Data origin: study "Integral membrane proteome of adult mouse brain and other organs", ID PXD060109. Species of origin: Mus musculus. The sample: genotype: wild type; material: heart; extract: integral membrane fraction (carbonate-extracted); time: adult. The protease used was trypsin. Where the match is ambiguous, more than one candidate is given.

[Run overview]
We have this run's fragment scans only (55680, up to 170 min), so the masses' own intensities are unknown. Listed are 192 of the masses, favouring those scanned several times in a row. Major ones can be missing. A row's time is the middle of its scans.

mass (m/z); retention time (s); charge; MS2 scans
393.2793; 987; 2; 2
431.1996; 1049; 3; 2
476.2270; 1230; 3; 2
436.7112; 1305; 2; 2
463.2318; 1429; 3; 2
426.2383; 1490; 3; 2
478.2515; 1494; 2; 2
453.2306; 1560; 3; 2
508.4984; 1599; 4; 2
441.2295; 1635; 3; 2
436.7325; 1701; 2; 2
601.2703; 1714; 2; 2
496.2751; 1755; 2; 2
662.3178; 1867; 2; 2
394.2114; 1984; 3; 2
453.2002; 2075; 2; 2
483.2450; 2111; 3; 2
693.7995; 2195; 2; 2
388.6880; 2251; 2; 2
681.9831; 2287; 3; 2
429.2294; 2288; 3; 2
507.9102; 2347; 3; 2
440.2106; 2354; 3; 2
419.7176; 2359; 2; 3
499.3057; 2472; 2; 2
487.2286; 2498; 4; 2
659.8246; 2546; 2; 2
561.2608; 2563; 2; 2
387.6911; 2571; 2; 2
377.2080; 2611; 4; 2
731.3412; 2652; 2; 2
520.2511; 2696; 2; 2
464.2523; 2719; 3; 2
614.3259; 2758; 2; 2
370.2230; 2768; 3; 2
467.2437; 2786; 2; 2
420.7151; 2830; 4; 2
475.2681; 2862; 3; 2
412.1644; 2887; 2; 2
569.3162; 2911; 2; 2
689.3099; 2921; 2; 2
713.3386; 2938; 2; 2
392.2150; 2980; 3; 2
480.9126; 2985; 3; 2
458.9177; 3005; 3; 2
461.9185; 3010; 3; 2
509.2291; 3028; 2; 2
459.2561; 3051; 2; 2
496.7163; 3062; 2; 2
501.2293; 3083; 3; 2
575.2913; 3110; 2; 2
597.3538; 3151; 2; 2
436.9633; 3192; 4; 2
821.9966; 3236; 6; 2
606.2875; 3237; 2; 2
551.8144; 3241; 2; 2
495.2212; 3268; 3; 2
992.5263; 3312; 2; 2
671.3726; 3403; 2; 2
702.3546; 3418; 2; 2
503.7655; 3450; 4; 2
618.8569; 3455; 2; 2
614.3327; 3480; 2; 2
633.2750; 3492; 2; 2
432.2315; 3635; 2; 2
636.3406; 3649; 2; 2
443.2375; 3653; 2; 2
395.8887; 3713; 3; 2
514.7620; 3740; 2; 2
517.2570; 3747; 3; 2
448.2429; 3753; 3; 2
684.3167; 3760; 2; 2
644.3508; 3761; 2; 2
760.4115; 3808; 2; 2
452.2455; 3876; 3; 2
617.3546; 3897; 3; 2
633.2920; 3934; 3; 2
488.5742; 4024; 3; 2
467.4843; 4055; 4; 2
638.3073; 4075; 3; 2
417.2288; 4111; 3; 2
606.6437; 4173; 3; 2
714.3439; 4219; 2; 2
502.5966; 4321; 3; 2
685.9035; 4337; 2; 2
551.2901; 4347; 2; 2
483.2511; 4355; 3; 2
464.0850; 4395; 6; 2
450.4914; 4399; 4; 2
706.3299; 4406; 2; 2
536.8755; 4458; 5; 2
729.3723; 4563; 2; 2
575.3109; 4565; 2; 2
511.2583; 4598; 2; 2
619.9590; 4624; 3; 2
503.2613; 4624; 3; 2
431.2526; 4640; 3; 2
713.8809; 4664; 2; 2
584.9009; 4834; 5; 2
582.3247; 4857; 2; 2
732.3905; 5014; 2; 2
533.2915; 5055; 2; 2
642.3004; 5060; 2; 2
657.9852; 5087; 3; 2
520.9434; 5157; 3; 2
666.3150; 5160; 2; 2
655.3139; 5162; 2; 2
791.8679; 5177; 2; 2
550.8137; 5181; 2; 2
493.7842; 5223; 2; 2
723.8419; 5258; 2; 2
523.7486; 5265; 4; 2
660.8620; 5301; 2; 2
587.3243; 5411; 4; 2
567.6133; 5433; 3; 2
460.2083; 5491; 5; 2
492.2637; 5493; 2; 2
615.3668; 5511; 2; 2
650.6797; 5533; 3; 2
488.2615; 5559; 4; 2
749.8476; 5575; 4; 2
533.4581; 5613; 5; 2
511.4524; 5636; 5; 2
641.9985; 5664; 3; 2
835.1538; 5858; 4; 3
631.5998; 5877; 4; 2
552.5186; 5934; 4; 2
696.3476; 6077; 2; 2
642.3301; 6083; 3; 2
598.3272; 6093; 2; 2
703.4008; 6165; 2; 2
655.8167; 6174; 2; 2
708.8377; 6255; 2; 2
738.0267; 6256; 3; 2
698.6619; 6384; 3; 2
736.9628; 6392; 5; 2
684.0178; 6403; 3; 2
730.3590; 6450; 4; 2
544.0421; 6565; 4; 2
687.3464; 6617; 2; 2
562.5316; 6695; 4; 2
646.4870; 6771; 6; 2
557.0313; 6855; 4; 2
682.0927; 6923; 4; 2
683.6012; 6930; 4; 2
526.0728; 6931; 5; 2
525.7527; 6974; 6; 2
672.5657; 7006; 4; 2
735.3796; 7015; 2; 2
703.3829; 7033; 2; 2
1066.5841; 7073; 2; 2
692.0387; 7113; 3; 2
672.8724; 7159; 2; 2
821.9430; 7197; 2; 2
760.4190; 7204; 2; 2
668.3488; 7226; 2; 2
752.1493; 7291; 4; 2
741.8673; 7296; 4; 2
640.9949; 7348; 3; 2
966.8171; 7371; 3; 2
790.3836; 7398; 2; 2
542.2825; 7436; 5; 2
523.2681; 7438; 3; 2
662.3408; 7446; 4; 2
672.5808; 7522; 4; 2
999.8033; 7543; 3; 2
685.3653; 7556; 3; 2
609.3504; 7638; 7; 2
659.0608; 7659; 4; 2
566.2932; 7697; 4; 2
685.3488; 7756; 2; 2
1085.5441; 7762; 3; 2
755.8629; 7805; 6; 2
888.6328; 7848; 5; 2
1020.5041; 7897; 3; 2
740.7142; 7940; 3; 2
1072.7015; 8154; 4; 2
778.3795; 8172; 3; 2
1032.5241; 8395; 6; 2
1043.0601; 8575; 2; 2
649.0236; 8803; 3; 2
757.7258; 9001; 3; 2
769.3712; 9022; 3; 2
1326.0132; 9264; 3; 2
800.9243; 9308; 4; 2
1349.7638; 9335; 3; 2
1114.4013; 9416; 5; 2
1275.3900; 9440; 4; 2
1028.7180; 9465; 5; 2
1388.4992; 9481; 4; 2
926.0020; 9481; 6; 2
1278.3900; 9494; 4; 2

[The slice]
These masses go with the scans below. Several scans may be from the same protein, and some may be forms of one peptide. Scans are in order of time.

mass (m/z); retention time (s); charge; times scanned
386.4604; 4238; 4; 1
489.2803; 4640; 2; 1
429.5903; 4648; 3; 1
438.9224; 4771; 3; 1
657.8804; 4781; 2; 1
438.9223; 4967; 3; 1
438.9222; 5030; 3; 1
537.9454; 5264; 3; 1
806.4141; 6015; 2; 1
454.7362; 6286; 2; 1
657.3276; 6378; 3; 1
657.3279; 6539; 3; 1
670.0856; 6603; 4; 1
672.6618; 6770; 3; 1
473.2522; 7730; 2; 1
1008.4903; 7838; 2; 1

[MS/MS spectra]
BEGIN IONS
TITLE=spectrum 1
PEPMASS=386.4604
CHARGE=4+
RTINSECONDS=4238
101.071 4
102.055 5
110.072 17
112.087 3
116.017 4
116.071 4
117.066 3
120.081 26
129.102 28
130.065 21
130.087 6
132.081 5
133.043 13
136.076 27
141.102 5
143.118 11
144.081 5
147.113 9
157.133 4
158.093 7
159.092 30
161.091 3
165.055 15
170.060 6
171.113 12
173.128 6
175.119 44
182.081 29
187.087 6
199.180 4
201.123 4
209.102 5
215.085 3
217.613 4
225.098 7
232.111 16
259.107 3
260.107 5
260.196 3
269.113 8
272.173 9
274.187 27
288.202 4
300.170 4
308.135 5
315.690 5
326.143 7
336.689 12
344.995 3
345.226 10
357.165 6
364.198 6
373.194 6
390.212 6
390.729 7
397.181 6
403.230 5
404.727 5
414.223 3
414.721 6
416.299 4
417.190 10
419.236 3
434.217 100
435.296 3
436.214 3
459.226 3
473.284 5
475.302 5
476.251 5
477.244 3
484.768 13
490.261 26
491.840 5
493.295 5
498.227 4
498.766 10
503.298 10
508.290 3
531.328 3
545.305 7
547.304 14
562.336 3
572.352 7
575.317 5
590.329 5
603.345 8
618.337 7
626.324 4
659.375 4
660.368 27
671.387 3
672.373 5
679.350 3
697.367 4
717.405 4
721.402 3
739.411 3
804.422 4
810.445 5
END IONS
Labelled peaks: 175.12 = y1 | 274.19 = y2 | 434.22 = y3 | 217.61 = y3++ | 547.30 = y4 | 618.34 = y5 | 804.42 = y6 | 721.40 = y12++ | 326.14 = b3 | 397.18 = b4 | 498.23 = b5 | 626.32 = b6 | 739.41 = b7 | 498.77 = b9++ | 158.09 = y1-NH3 | 417.19 = y3-NH3 | 209.10 = y3-NH3++ | 308.14 = b3-H2O | 490.26 = b9-NH3++ | 161.09 = a2 | 110.07 = Imm-H | 112.09 = Imm-R-NH3 | 133.04 = Imm-C(cam) | 159.09 = Imm-W
Interpretation: TSHATKIWAIC(+57.02)VR
How sure: high
Source protein: Carnitine O-palmitoyltransferase 1, muscle isoform (Cpt1b, Q924X2)

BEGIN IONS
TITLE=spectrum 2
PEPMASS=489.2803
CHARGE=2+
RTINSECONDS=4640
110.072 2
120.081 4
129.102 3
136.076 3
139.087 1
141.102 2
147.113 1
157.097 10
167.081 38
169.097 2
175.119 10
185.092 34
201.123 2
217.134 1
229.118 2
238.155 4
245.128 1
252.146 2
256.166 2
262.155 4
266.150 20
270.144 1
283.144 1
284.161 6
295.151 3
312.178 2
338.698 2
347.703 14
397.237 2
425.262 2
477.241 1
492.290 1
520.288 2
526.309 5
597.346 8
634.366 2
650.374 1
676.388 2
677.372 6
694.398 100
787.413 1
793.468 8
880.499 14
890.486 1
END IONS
Labelled peaks: 175.12 = y1 | 312.18 = y2 | 425.26 = y3 | 526.31 = y4 | 597.35 = y5 | 694.40 = y6 | 347.70 = y6++ | 793.47 = y7 | 397.24 = y7++ | 880.50 = y8 | 185.09 = b2 | 284.16 = b3 | 295.15 = y2-NH3 | 676.39 = y6-H2O | 677.37 = y6-NH3 | 338.70 = y6-H2O++ | 167.08 = b2-H2O | 266.15 = b3-H2O | 157.10 = a2 | 256.17 = a3 | 141.10 = int. PA-CO | 169.10 = int. PA | 270.14 = int. PAT | 520.29 = int. PATIH | 110.07 = Imm-H
Interpretation: PSVPATIHR
How sure: high
Source protein: Carnitine O-palmitoyltransferase 1, muscle isoform (Cpt1b, Q924X2)

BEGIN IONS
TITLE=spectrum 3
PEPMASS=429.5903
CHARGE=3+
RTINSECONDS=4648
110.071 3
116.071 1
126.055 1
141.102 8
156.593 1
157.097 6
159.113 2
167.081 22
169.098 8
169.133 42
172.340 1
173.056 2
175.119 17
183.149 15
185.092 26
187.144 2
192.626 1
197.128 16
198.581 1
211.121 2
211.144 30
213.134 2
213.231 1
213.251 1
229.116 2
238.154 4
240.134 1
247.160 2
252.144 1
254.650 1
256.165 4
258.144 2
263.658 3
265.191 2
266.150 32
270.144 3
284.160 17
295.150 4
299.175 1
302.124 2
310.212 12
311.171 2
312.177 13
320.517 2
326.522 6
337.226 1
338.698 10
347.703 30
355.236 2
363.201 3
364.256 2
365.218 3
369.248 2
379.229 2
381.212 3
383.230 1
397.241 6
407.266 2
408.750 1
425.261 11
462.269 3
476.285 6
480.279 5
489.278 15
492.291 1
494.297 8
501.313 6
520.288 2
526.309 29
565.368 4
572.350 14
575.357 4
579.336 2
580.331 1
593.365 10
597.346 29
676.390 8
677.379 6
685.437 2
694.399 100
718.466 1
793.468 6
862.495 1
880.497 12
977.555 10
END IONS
Compared with scan 2, this peptide measures about 309.20 Da heavier. Shared peaks include scan 2's y3, y4, y5, y6, y6++, y7, y7++ and y8. Shifted by that mass: scan 2's b2 to 494.30 (b5 here), b3 to 593.37 (b6 here).
Labelled peaks: 175.12 = y1 | 312.18 = y2 | 156.59 = y2++ | 425.26 = y3 | 213.13 = y3++ | 526.31 = y4 | 263.66 = y4++ | 597.35 = y5 | 299.18 = y5++ | 694.40 = y6 | 347.70 = y6++ | 793.47 = y7 | 397.24 = y7++ | 880.50 = y8 | 977.56 = y9 | 489.28 = y9++ | 326.52 = y9+++ | 211.14 = b2 | 310.21 = b3 | 407.27 = b4 | 494.30 = b5 | 593.37 = b6 | 862.50 = b9 | 295.15 = y2-NH3 | 254.65 = y4-H2O++ | 579.34 = y5-H2O | 676.39 = y6-H2O | 338.70 = y6-H2O++ | 480.28 = y9-H2O++ | 476.29 = b5-H2O | 575.36 = b6-H2O | 183.15 = a2 | 565.37 = a6 | 141.10 = int. PA-CO | 157.10 = int. PS-CO | 167.08 = int. PS-H2O | 169.10 = int. PA | 169.13 = int. PV-CO | 185.09 = int. PS | 197.13 = int. PV | 266.15 = int. VPS-H2O | 270.14 = int. PAT | 284.16 = int. VPS | 381.21 = int. PVPS | 383.23 = int. VPSV | 520.29 = int. PATIH | 110.07 = Imm-H
Interpretation: LPVPSVPATIHR
How sure: high
Source protein: Carnitine O-palmitoyltransferase 1, muscle isoform (Cpt1b, Q924X2)

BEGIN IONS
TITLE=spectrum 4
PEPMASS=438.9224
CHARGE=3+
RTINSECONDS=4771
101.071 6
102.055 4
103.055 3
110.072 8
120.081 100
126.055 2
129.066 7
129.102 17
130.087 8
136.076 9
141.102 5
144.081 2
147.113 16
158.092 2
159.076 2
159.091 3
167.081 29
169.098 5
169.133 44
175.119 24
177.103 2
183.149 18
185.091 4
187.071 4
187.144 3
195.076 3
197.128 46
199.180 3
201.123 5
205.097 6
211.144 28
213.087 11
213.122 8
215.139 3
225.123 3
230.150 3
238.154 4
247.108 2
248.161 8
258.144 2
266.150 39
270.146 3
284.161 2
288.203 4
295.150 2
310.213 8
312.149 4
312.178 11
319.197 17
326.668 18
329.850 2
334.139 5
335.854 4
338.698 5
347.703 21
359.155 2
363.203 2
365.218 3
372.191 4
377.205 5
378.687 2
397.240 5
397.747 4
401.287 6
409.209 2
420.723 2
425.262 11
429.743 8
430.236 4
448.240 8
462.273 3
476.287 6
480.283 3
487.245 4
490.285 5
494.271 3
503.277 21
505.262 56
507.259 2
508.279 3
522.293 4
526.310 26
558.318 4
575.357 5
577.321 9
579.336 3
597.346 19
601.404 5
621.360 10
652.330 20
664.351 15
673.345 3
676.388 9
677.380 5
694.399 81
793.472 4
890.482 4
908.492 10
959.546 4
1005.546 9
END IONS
Compared with scan 3, the neutral mass is about 28.00 Da heavier. The peaks in common include scan 3's y2, y3, y4, y5, y6, y6++, y7 and y7++. Shifted by that mass, divided by the ion's charge: scan 3's b5 to 522.29, b6 to 621.36, y8 to 908.49, y9 to 1005.55, y9++ to 503.28.
Labelled peaks: 175.12 = y1 | 312.18 = y2 | 425.26 = y3 | 526.31 = y4 | 597.35 = y5 | 694.40 = y6 | 347.70 = y6++ | 793.47 = y7 | 397.24 = y7++ | 908.49 = y8 | 1005.55 = y9 | 503.28 = y9++ | 335.85 = y9+++ | 211.14 = b2 | 310.21 = b3 | 522.29 = b5 | 621.36 = b6 | 158.09 = y1-NH3 | 295.15 = y2-NH3 | 579.34 = y5-H2O | 676.39 = y6-H2O | 338.70 = y6-H2O++ | 494.27 = y9-H2O++ | 183.15 = a2 | 270.15 = int. PAT | 409.21 = int. PVPS(+27.99) | 508.28 = int. PVPS(+27.99)V | 110.07 = Imm-H
Interpretation: LPVPS(+27.99)VPATIHR
How sure: fairly high
Source protein: Carnitine O-palmitoyltransferase 1, muscle isoform (Cpt1b, Q924X2)

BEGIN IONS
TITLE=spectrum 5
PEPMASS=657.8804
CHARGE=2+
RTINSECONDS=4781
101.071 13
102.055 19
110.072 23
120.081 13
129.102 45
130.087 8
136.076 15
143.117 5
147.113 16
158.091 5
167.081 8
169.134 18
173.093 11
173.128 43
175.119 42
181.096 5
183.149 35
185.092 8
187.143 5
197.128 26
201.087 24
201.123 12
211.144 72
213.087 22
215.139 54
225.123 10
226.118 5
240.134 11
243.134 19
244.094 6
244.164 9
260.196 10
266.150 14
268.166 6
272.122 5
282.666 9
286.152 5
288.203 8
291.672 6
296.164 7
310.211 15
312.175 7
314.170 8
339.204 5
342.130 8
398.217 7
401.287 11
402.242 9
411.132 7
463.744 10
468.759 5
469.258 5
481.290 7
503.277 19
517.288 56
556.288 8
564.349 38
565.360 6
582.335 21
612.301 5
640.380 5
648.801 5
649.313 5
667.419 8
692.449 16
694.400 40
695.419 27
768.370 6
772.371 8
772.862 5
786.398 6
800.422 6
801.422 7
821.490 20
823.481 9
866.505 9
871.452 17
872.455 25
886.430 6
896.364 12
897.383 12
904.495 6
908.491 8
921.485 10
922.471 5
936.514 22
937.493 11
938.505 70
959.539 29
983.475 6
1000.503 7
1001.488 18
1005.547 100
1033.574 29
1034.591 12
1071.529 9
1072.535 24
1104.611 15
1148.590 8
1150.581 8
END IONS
Same neutral mass as scan 4, at another charge and at about the same time. Recurring here: that scan's b2, b3, y1, y2, y6, y8, y9 and y9++.
Labelled peaks: 175.12 = y1 | 312.18 = y2 | 694.40 = y6 | 908.49 = y8 | 1005.55 = y9 | 503.28 = y9++ | 1104.61 = y10 | 211.14 = b2 | 310.21 = b3 | 158.09 = y1-NH3 | 183.15 = a2 | 268.17 = int. VPA | 110.07 = Imm-H
Interpretation: LPVPS(+27.99)VPATIHR
How sure: fairly high
Source protein: Carnitine O-palmitoyltransferase 1, muscle isoform (Cpt1b, Q924X2)

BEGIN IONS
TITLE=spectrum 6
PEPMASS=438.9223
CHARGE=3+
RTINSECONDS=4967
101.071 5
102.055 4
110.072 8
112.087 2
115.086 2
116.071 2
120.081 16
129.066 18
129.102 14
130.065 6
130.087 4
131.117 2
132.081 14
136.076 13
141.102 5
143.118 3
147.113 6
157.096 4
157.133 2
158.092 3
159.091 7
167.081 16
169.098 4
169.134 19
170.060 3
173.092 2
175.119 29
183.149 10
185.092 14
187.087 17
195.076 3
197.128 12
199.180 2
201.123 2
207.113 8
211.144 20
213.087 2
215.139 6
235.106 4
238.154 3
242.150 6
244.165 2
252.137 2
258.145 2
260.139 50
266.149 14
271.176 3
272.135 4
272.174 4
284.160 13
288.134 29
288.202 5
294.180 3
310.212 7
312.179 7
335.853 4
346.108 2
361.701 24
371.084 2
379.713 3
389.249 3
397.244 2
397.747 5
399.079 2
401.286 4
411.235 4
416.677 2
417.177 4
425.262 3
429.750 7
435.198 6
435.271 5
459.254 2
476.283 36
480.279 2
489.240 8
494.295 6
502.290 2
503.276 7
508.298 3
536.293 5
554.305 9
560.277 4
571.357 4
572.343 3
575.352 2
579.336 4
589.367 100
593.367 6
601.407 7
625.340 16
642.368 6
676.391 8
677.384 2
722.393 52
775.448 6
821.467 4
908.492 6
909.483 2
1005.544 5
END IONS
The same precursor as scan 4, but 3 min later. A modification may sit on another residue here, which would move the fragments between the two sites. Shared peaks include scan 4's b3, y1, y2, y3, y8, y9, y9++ and y9+++.
Labelled peaks: 175.12 = y1 | 312.18 = y2 | 425.26 = y3 | 554.31 = y4 | 625.34 = y5 | 722.39 = y6 | 361.70 = y6++ | 821.47 = y7 | 411.24 = y7++ | 908.49 = y8 | 1005.54 = y9 | 503.28 = y9++ | 335.85 = y9+++ | 211.14 = b2 | 310.21 = b3 | 494.30 = b5 | 593.37 = b6 | 158.09 = y1-NH3 | 536.29 = y4-H2O | 476.28 = b5-H2O | 575.35 = b6-H2O | 183.15 = a2 | 266.15 = int. VPS-H2O | 284.16 = int. VPS | 294.18 = int. PVP | 480.28 = int. PVPSV | 110.07 = Imm-H | 112.09 = Imm-R-NH3
Interpretation: LPVPSVPAT(+27.99)IHR
How sure: fairly high
Source protein: Carnitine O-palmitoyltransferase 1, muscle isoform (Cpt1b, Q924X2)

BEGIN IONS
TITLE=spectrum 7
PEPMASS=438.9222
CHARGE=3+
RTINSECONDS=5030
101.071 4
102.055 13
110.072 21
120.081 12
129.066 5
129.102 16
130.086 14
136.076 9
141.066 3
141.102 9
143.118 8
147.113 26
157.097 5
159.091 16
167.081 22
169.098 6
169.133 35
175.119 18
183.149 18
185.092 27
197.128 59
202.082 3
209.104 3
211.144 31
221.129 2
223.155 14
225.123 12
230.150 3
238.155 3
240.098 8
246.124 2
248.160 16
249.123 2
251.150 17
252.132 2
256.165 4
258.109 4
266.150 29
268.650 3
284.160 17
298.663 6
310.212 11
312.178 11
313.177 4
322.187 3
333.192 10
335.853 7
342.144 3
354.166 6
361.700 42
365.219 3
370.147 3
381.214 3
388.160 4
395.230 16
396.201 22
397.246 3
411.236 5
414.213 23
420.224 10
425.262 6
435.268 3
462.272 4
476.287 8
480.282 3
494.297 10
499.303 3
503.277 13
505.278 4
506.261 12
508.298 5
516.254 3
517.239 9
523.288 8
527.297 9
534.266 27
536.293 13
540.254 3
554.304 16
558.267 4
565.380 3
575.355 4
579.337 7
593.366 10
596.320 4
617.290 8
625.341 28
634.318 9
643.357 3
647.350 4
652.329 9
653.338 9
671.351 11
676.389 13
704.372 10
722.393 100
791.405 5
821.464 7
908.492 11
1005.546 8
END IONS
The same precursor as scan 6. Recurring here: that scan's y6, y6++, y7, y7++, y8, y9, y9++ and y9+++.
Labelled peaks: 175.12 = y1 | 312.18 = y2 | 425.26 = y3 | 554.30 = y4 | 625.34 = y5 | 313.18 = y5++ | 722.39 = y6 | 361.70 = y6++ | 821.46 = y7 | 411.24 = y7++ | 908.49 = y8 | 1005.55 = y9 | 503.28 = y9++ | 335.85 = y9+++ | 211.14 = b2 | 310.21 = b3 | 494.30 = b5 | 593.37 = b6 | 536.29 = y4-H2O | 268.65 = y4-H2O++ | 476.29 = b5-H2O | 575.36 = b6-H2O | 183.15 = a2 | 266.15 = int. VPS-H2O | 284.16 = int. VPS | 381.21 = int. PVPS | 480.28 = int. PVPSV | 110.07 = Imm-H
Interpretation: LPVPSVPAT(+27.99)IHR
How sure: fairly high
Source protein: Carnitine O-palmitoyltransferase 1, muscle isoform (Cpt1b, Q924X2)

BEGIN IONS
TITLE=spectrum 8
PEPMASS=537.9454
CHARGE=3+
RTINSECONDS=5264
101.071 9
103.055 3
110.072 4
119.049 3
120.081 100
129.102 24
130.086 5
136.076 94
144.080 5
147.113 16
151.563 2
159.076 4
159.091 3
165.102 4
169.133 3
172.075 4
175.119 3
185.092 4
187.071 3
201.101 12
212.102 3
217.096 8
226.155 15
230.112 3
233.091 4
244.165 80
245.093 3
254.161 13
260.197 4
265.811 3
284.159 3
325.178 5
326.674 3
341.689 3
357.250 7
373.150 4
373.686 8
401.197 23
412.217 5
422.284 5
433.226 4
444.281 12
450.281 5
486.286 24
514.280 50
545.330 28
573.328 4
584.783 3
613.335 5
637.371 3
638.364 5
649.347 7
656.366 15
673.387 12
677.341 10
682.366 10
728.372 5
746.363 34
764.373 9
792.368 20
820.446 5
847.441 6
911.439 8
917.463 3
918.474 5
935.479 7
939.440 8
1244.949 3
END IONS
Labelled peaks: 147.11 = y1 | 244.17 = y2 | 357.25 = y3 | 444.28 = y4 | 545.33 = y5 | 673.39 = y6 | 935.48 = y8 | 254.16 = b2 | 401.20 = b3 | 201.10 = b3++ | 514.28 = b4 | 677.34 = b5 | 792.37 = b6 | 939.44 = b7 | 129.10 = y1-H2O | 130.09 = y1-NH3 | 226.16 = y2-H2O | 656.37 = y6-NH3 | 450.28 = b4-CH4SO | 728.37 = b6-CH4SO | 486.29 = a4 | 649.35 = a5 | 764.37 = a6 | 911.44 = a7 | 212.10 = int. QT-H2O | 230.11 = int. QT | 245.09 = int. PM(+15.99) | 101.07 = Imm-Q | 120.08 = Imm-F | 136.08 = Imm-Y
Interpretation: RPM(+15.99)LYS(+27.99)FQTSLPK
How sure: fairly high
Source protein: Carnitine O-palmitoyltransferase 1, muscle isoform (Cpt1b, Q924X2)

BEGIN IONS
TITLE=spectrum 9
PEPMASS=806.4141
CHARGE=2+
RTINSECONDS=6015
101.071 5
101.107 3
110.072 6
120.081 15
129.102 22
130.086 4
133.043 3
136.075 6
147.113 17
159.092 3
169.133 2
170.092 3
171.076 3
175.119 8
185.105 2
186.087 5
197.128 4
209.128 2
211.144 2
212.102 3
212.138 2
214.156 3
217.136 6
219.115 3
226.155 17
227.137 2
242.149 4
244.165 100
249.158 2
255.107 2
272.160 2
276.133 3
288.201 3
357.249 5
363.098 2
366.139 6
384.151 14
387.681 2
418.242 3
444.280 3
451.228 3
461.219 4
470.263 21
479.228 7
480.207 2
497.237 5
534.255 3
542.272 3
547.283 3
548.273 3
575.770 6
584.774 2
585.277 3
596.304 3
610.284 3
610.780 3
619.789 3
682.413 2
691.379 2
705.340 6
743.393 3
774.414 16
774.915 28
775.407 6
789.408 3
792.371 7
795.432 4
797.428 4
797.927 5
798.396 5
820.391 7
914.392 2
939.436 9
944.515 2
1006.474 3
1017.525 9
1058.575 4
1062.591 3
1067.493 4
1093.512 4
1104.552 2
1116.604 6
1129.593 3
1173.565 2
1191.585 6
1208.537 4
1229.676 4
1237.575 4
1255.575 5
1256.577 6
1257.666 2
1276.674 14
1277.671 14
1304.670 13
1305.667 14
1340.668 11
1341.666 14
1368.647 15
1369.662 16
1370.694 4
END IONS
The same neutral mass as scan 8, at another charge, but 13 min later. A modification may sit on another residue here, which would move the fragments between the two sites. Shared peaks include scan 8's b6, b7, y1, y2, y3 and y4.
Labelled peaks: 147.11 = y1 | 244.17 = y2 | 357.25 = y3 | 444.28 = y4 | 185.11 = b1 | 542.27 = b4 | 705.34 = b5 | 792.37 = b6 | 939.44 = b7 | 1067.49 = b8 | 534.26 = b8++ | 584.77 = b9++ | 1255.58 = b10 | 1368.65 = b11 | 129.10 = y1-H2O | 130.09 = y1-NH3 | 226.16 = y2-H2O | 227.14 = y2-NH3 | 387.68 = b6-H2O++ | 461.22 = b7-H2O++ | 1104.55 = b9-CH4SO | 575.77 = b9-H2O++ | 1237.58 = b10-H2O | 1340.67 = a11 | 774.41 = precursor-CH4SO++ | 101.07 = Imm-Q | 101.11 = Imm-K | 120.08 = Imm-F | 136.08 = Imm-Y | 585.28 = b9++ isotope | 774.92 = precursor-CH4SO++ isotope | 1256.58 = b10 isotope | 1341.67 = a11 isotope | 1369.66 = b11 isotope
Interpretation: (+27.99)-RPM(+15.99)LYSFQTSLPK
How sure: medium
Source protein: Carnitine O-palmitoyltransferase 1, muscle isoform (Cpt1b, Q924X2), if the peptide is right

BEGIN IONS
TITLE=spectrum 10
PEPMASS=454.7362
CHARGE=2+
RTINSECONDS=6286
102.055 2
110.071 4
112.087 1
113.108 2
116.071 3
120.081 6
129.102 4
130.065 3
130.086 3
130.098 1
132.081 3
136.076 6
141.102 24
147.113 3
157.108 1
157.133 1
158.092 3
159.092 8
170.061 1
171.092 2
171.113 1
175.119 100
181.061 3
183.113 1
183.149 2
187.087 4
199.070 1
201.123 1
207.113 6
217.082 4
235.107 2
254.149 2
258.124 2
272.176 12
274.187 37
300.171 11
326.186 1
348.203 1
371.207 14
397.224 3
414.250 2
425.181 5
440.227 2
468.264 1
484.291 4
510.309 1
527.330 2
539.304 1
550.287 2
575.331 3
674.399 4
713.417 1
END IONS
Labelled peaks: 175.12 = y1 | 274.19 = y2 | 425.18 = y3 | 300.17 = b2 | 371.21 = b3 | 484.29 = b4 | 157.11 = y1-H2O | 158.09 = y1-NH3 | 272.18 = a2 | 258.12 = int. WA | 112.09 = Imm-R-NH3 | 159.09 = Imm-W
Interpretation: IWAIC(+47.98)VR
How sure: fairly high
Source protein: Carnitine O-palmitoyltransferase 1, muscle isoform (Cpt1b, Q924X2)

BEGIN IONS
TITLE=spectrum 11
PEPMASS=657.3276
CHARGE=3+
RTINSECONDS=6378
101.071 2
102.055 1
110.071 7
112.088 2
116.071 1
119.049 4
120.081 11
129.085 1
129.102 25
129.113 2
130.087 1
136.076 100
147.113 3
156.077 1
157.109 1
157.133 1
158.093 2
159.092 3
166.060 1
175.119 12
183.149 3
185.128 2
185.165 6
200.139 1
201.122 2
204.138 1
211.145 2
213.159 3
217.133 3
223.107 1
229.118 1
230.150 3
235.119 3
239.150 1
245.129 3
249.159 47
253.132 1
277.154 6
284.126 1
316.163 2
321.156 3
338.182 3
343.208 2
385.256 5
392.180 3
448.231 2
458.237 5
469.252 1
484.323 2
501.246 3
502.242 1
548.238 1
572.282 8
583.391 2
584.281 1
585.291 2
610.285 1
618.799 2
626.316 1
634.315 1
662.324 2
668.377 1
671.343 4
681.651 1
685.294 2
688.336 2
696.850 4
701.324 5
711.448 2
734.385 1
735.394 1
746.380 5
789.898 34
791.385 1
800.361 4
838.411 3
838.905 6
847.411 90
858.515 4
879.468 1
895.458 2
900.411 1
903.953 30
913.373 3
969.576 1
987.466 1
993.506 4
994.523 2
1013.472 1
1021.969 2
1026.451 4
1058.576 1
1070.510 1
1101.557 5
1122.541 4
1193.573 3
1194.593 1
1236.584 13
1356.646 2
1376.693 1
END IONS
Labelled peaks: 175.12 = y1 | 338.18 = y2 | 501.25 = y3 | 572.28 = y4 | 701.32 = y5 | 913.37 = y7 | 1026.45 = y8 | 1236.58 = y10 | 618.80 = y10++ | 696.85 = y11++ | 746.38 = y12++ | 789.90 = y13++ | 847.41 = y14++ | 903.95 = y15++ | 277.15 = b2 | 392.18 = b3 | 734.39 = b6 | 157.11 = y1-H2O | 158.09 = y1-NH3 | 321.16 = y2-NH3 | 610.29 = y10-NH3++ | 688.34 = y11-NH3++ | 838.41 = y14-H2O++ | 838.91 = y14-NH3++ | 626.32 = b11-H2O++ | 249.16 = a2 | 183.15 = int. PL-CO | 201.12 = int. LD-CO | 211.15 = int. PL | 229.12 = int. LD | 343.21 = int. SVR | 458.24 = int. DSVR | 102.06 = Imm-E | 112.09 = Imm-R-NH3 | 129.11 = Imm-R | 136.08 = Imm-Y
Interpretation: YLDSVRPLLD(-18.01)DEAYYR
How sure: low
Competing matches: YLDSVRPLLDD(-18.01)EAYYR (low)
Same sequence; the site is what is uncertain.
Source protein: Carnitine O-palmitoyltransferase 1, muscle isoform (Cpt1b, Q924X2)

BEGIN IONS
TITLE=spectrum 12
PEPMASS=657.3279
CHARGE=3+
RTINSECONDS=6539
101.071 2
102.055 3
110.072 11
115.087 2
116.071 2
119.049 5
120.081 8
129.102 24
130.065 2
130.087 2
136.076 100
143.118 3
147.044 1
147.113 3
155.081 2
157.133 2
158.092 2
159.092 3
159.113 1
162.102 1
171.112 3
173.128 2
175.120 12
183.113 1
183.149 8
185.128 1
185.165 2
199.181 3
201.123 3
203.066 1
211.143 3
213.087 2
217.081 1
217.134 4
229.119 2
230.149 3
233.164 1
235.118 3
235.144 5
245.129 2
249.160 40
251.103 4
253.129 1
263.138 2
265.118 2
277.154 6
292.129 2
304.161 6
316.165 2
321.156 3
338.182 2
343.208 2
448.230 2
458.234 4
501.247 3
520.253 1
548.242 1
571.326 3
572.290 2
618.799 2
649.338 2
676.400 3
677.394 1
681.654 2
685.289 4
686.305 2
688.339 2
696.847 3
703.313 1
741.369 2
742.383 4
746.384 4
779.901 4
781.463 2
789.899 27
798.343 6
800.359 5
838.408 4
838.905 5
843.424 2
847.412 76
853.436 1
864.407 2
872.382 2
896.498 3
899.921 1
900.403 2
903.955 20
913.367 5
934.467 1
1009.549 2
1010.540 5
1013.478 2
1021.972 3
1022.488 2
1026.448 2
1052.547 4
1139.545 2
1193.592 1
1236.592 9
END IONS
Labelled peaks: 175.12 = y1 | 338.18 = y2 | 501.25 = y3 | 572.29 = y4 | 798.34 = y6 | 913.37 = y7 | 1026.45 = y8 | 1139.55 = y9 | 1236.59 = y10 | 618.80 = y10++ | 696.85 = y11++ | 746.38 = y12++ | 789.90 = y13++ | 847.41 = y14++ | 903.96 = y15++ | 277.15 = b2 | 158.09 = y1-NH3 | 321.16 = y2-NH3 | 688.34 = y11-NH3++ | 838.41 = y14-H2O++ | 838.91 = y14-NH3++ | 249.16 = a2 | 183.15 = int. PL-CO | 201.12 = int. LD-CO | 203.07 = int. DS | 211.14 = int. PL | 229.12 = int. LD | 343.21 = int. SVR | 458.23 = int. DSVR | 102.06 = Imm-E | 136.08 = Imm-Y
Interpretation: YLDSVRPLLDD(-18.01)EAYYR
How sure: medium
Competing matches: YLDSVRPLLDDE(-18.01)AYYR (very low); YLDSVRPLLD(-18.01)DEAYYR (very low)
Same sequence; the site is what is uncertain.
Source protein: Carnitine O-palmitoyltransferase 1, muscle isoform (Cpt1b, Q924X2)

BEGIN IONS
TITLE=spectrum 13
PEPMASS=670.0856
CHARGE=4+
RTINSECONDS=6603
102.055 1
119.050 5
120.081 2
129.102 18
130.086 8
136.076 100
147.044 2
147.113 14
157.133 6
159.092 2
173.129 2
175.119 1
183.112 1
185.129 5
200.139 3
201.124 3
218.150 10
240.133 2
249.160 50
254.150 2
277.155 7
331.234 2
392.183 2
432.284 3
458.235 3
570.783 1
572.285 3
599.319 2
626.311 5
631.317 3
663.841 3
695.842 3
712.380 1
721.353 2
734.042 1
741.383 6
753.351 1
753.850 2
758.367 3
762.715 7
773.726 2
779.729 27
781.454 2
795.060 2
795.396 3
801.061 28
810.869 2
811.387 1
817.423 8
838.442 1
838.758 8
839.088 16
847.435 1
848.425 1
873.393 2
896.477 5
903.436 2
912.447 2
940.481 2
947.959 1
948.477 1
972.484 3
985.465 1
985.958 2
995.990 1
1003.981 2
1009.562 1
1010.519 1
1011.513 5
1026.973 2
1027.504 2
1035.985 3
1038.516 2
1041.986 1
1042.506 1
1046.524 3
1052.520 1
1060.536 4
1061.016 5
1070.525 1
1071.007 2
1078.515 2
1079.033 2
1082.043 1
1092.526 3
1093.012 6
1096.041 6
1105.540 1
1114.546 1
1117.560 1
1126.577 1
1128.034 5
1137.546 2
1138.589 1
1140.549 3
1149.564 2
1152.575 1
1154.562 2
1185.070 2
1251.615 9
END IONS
Labelled peaks: 147.11 = y1 | 218.15 = y2 | 331.23 = y3 | 432.28 = y4 | 631.32 = y10++ | 695.84 = y11++ | 753.35 = y12++ | 810.87 = y13++ | 972.48 = y16++ | 762.72 = y19+++ | 801.06 = y20+++ | 838.76 = y21+++ | 277.16 = b2 | 392.18 = b3 | 129.10 = y1-H2O | 130.09 = y1-NH3 | 200.14 = y2-H2O | 201.12 = y2-NH3 | 847.44 = y7-NH3 | 599.32 = y10-CH4SO++ | 663.84 = y11-CH4SO++ | 721.35 = y12-CH4SO++ | 940.48 = y16-CH4SO++ | 249.16 = a2 | 157.13 = int. LA-CO | 185.13 = int. LA | 458.24 = int. DSVR | 102.06 = Imm-E | 136.08 = Imm-Y | 753.85 = y12++ isotope | 839.09 = y21+++ isotope
Interpretation: YLDSVRPLLDDEAYYRM(+15.99)ETLAK
How sure: high
Source protein: Carnitine O-palmitoyltransferase 1, muscle isoform (Cpt1b, Q924X2)

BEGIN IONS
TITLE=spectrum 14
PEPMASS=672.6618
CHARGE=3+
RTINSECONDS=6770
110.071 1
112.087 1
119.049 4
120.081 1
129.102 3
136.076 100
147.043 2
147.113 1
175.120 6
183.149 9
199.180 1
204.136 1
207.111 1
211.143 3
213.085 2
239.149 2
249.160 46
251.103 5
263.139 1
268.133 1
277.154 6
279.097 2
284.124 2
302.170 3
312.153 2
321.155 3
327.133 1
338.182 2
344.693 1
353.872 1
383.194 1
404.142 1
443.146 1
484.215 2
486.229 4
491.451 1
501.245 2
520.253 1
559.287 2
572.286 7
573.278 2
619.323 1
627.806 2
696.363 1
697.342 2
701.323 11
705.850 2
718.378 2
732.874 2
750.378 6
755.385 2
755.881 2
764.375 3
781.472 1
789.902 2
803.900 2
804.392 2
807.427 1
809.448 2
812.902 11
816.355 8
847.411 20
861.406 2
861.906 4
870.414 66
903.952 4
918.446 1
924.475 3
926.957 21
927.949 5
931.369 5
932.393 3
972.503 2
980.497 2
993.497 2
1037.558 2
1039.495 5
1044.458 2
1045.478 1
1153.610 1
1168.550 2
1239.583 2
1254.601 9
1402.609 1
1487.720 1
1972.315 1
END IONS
Labelled peaks: 175.12 = y1 | 338.18 = y2 | 501.25 = y3 | 572.29 = y4 | 701.32 = y5 | 816.36 = y6 | 931.37 = y7 | 1044.46 = y8 | 1254.60 = y10 | 627.81 = y10++ | 705.85 = y11++ | 755.39 = y12++ | 812.90 = y13++ | 870.41 = y14++ | 926.96 = y15++ | 277.15 = b2 | 972.50 = b8 | 321.16 = y2-NH3 | 484.22 = y3-NH3 | 697.34 = y11-NH3++ | 803.90 = y13-H2O++ | 804.39 = y13-NH3++ | 861.41 = y14-H2O++ | 861.91 = y14-NH3++ | 918.45 = y15-NH3++ | 249.16 = a2 | 183.15 = int. PL-CO | 211.14 = int. PL | 327.13 = int. YY | 486.23 = int. DS(+27.99)VR | 112.09 = Imm-R-NH3 | 136.08 = Imm-Y | 755.88 = y12++ isotope
Interpretation: YLDS(+27.99)VRPLLDDEAYYR
How sure: fairly high
Source protein: Carnitine O-palmitoyltransferase 1, muscle isoform (Cpt1b, Q924X2)

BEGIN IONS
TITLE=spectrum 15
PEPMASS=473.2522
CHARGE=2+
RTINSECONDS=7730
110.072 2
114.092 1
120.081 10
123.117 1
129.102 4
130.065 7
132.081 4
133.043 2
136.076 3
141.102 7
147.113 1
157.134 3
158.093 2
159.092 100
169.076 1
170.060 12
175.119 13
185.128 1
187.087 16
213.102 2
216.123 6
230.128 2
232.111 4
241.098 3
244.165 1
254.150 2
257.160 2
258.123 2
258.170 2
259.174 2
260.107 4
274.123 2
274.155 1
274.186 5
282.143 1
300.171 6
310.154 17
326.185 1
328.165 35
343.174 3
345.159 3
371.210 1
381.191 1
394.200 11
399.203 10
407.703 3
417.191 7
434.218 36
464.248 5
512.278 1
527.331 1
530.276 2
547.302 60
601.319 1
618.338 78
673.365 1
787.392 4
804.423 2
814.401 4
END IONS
Compared with scan 1, the neutral mass is about 597.32 Da lighter. The peaks in common include that scan's y1, y2, y3, y4, y5 and y6.
Labelled peaks: 175.12 = y1 | 274.19 = y2 | 434.22 = y3 | 547.30 = y4 | 274.16 = y4++ | 618.34 = y5 | 804.42 = y6 | 328.17 = b2 | 399.20 = b3 | 158.09 = y1-NH3 | 257.16 = y2-NH3 | 417.19 = y3-NH3 | 530.28 = y4-NH3 | 601.32 = y5-NH3 | 787.39 = y6-NH3 | 394.20 = y6-NH3++ | 310.15 = b2-H2O | 381.19 = b3-H2O | 114.09 = a1 | 300.17 = a2 | 371.21 = a3 | 464.25 = precursor-H2O++ | 157.13 = int. AI-CO | 185.13 = int. AI | 230.13 = int. WA-CO | 232.11 = int. C(+57.02)V-CO | 258.12 = int. WA | 260.11 = int. C(+57.02)V | 274.12 = int. IC(+57.02) | 345.16 = int. AIC(+57.02) | 133.04 = Imm-C(cam) | 159.09 = Imm-W
Interpretation: (+27.99)-IWAIC(+57.02)VR
How sure: fairly high
Source protein: Carnitine O-palmitoyltransferase 1, muscle isoform (Cpt1b, Q924X2)

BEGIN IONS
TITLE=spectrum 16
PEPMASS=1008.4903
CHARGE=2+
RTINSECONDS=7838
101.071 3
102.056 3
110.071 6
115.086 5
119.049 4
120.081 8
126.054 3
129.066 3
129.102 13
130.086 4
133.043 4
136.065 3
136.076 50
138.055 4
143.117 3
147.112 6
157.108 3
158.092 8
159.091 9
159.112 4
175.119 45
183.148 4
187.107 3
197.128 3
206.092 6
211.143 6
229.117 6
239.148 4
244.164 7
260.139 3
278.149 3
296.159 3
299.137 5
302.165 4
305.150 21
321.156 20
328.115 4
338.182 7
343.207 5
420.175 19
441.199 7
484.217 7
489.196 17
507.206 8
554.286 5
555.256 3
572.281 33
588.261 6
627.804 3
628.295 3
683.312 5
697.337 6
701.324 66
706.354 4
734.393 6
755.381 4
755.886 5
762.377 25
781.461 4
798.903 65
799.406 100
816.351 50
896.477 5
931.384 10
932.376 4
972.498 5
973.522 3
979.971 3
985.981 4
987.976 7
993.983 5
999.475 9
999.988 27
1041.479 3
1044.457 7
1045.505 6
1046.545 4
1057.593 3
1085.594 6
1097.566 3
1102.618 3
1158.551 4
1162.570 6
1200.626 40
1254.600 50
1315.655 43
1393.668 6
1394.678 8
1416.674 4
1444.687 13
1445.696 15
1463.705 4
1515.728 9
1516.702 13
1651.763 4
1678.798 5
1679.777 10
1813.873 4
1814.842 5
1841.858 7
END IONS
The same neutral mass as scan 14, at another charge, but 18 min later. A modification may sit on another residue here, which would move the fragments between the two sites. Shared peaks include that scan's y4, y5, y6, y7, y8, y10, y10++ and y12++.
Labelled peaks: 175.12 = y1 | 338.18 = y2 | 572.28 = y4 | 701.32 = y5 | 816.35 = y6 | 931.38 = y7 | 1044.46 = y8 | 1254.60 = y10 | 627.80 = y10++ | 755.38 = y12++ | 798.90 = y13++ | 305.15 = b2 | 420.18 = b3 | 507.21 = b4 | 762.38 = b6 | 1085.59 = b9 | 1200.63 = b10 | 1315.66 = b11 | 1444.69 = b12 | 1515.73 = b13 | 1678.80 = b14 | 1841.86 = b15 | 157.11 = y1-H2O | 158.09 = y1-NH3 | 321.16 = y2-NH3 | 484.22 = y3-NH3 | 555.26 = y4-NH3 | 683.31 = y5-H2O | 1393.67 = y11-NH3 | 697.34 = y11-NH3++ | 489.20 = b4-H2O | 588.26 = b5-H2O | 1813.87 = a15 | 999.48 = precursor-H2O++ | 999.99 = precursor-NH3++ | 159.11 = int. SV-CO | 183.15 = int. PL-CO | 187.11 = int. SV | 211.14 = int. PL | 229.12 = int. LD | 343.21 = int. SVR | 102.06 = Imm-E | 136.08 = Imm-Y | 755.89 = y12++ isotope | 799.41 = y13++ isotope | 1394.68 = y11-NH3 isotope | 1445.70 = b12 isotope
Interpretation: (+27.99)-YLDSVRPLLDDEAYYR
How sure: fairly high
Source protein: Carnitine O-palmitoyltransferase 1, muscle isoform (Cpt1b, Q924X2)

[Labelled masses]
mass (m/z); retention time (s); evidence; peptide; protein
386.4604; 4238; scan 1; TSHATKIWAIC(+57.02)VR; Cpt1b
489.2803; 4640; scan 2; PSVPATIHR; Cpt1b
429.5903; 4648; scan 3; LPVPSVPATIHR; Cpt1b
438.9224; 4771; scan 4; LPVPS(+27.99)VPATIHR; Cpt1b
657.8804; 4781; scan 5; LPVPS(+27.99)VPATIHR; Cpt1b
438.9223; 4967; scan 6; LPVPSVPAT(+27.99)IHR; Cpt1b
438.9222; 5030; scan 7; LPVPSVPAT(+27.99)IHR; Cpt1b
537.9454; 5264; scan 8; RPM(+15.99)LYS(+27.99)FQTSLPK; Cpt1b
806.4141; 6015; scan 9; (+27.99)-RPM(+15.99)LYSFQTSLPK (uncertain); Cpt1b, if the peptide is right
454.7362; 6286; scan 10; IWAIC(+47.98)VR; Cpt1b
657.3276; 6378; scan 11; YLDSVRPLLD(-18.01)DEAYYR (site uncertain); Cpt1b
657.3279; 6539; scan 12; YLDSVRPLLDD(-18.01)EAYYR (site uncertain); Cpt1b
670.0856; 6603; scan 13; YLDSVRPLLDDEAYYRM(+15.99)ETLAK; Cpt1b
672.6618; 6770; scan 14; YLDS(+27.99)VRPLLDDEAYYR; Cpt1b
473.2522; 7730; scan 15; (+27.99)-IWAIC(+57.02)VR; Cpt1b
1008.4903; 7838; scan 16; (+27.99)-YLDSVRPLLDDEAYYR; Cpt1b

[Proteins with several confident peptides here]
- Scans 1, 2, 3, 4, 5, 6, 7, 8, 10, 11, 12, 13, 14, 15 and 16: 7 peptides of Carnitine O-palmitoyltransferase 1, muscle isoform (Cpt1b, Q924X2). These scans cover residues 145-157 and 163-209 of its 772 residues. Scan 9 may belong here too.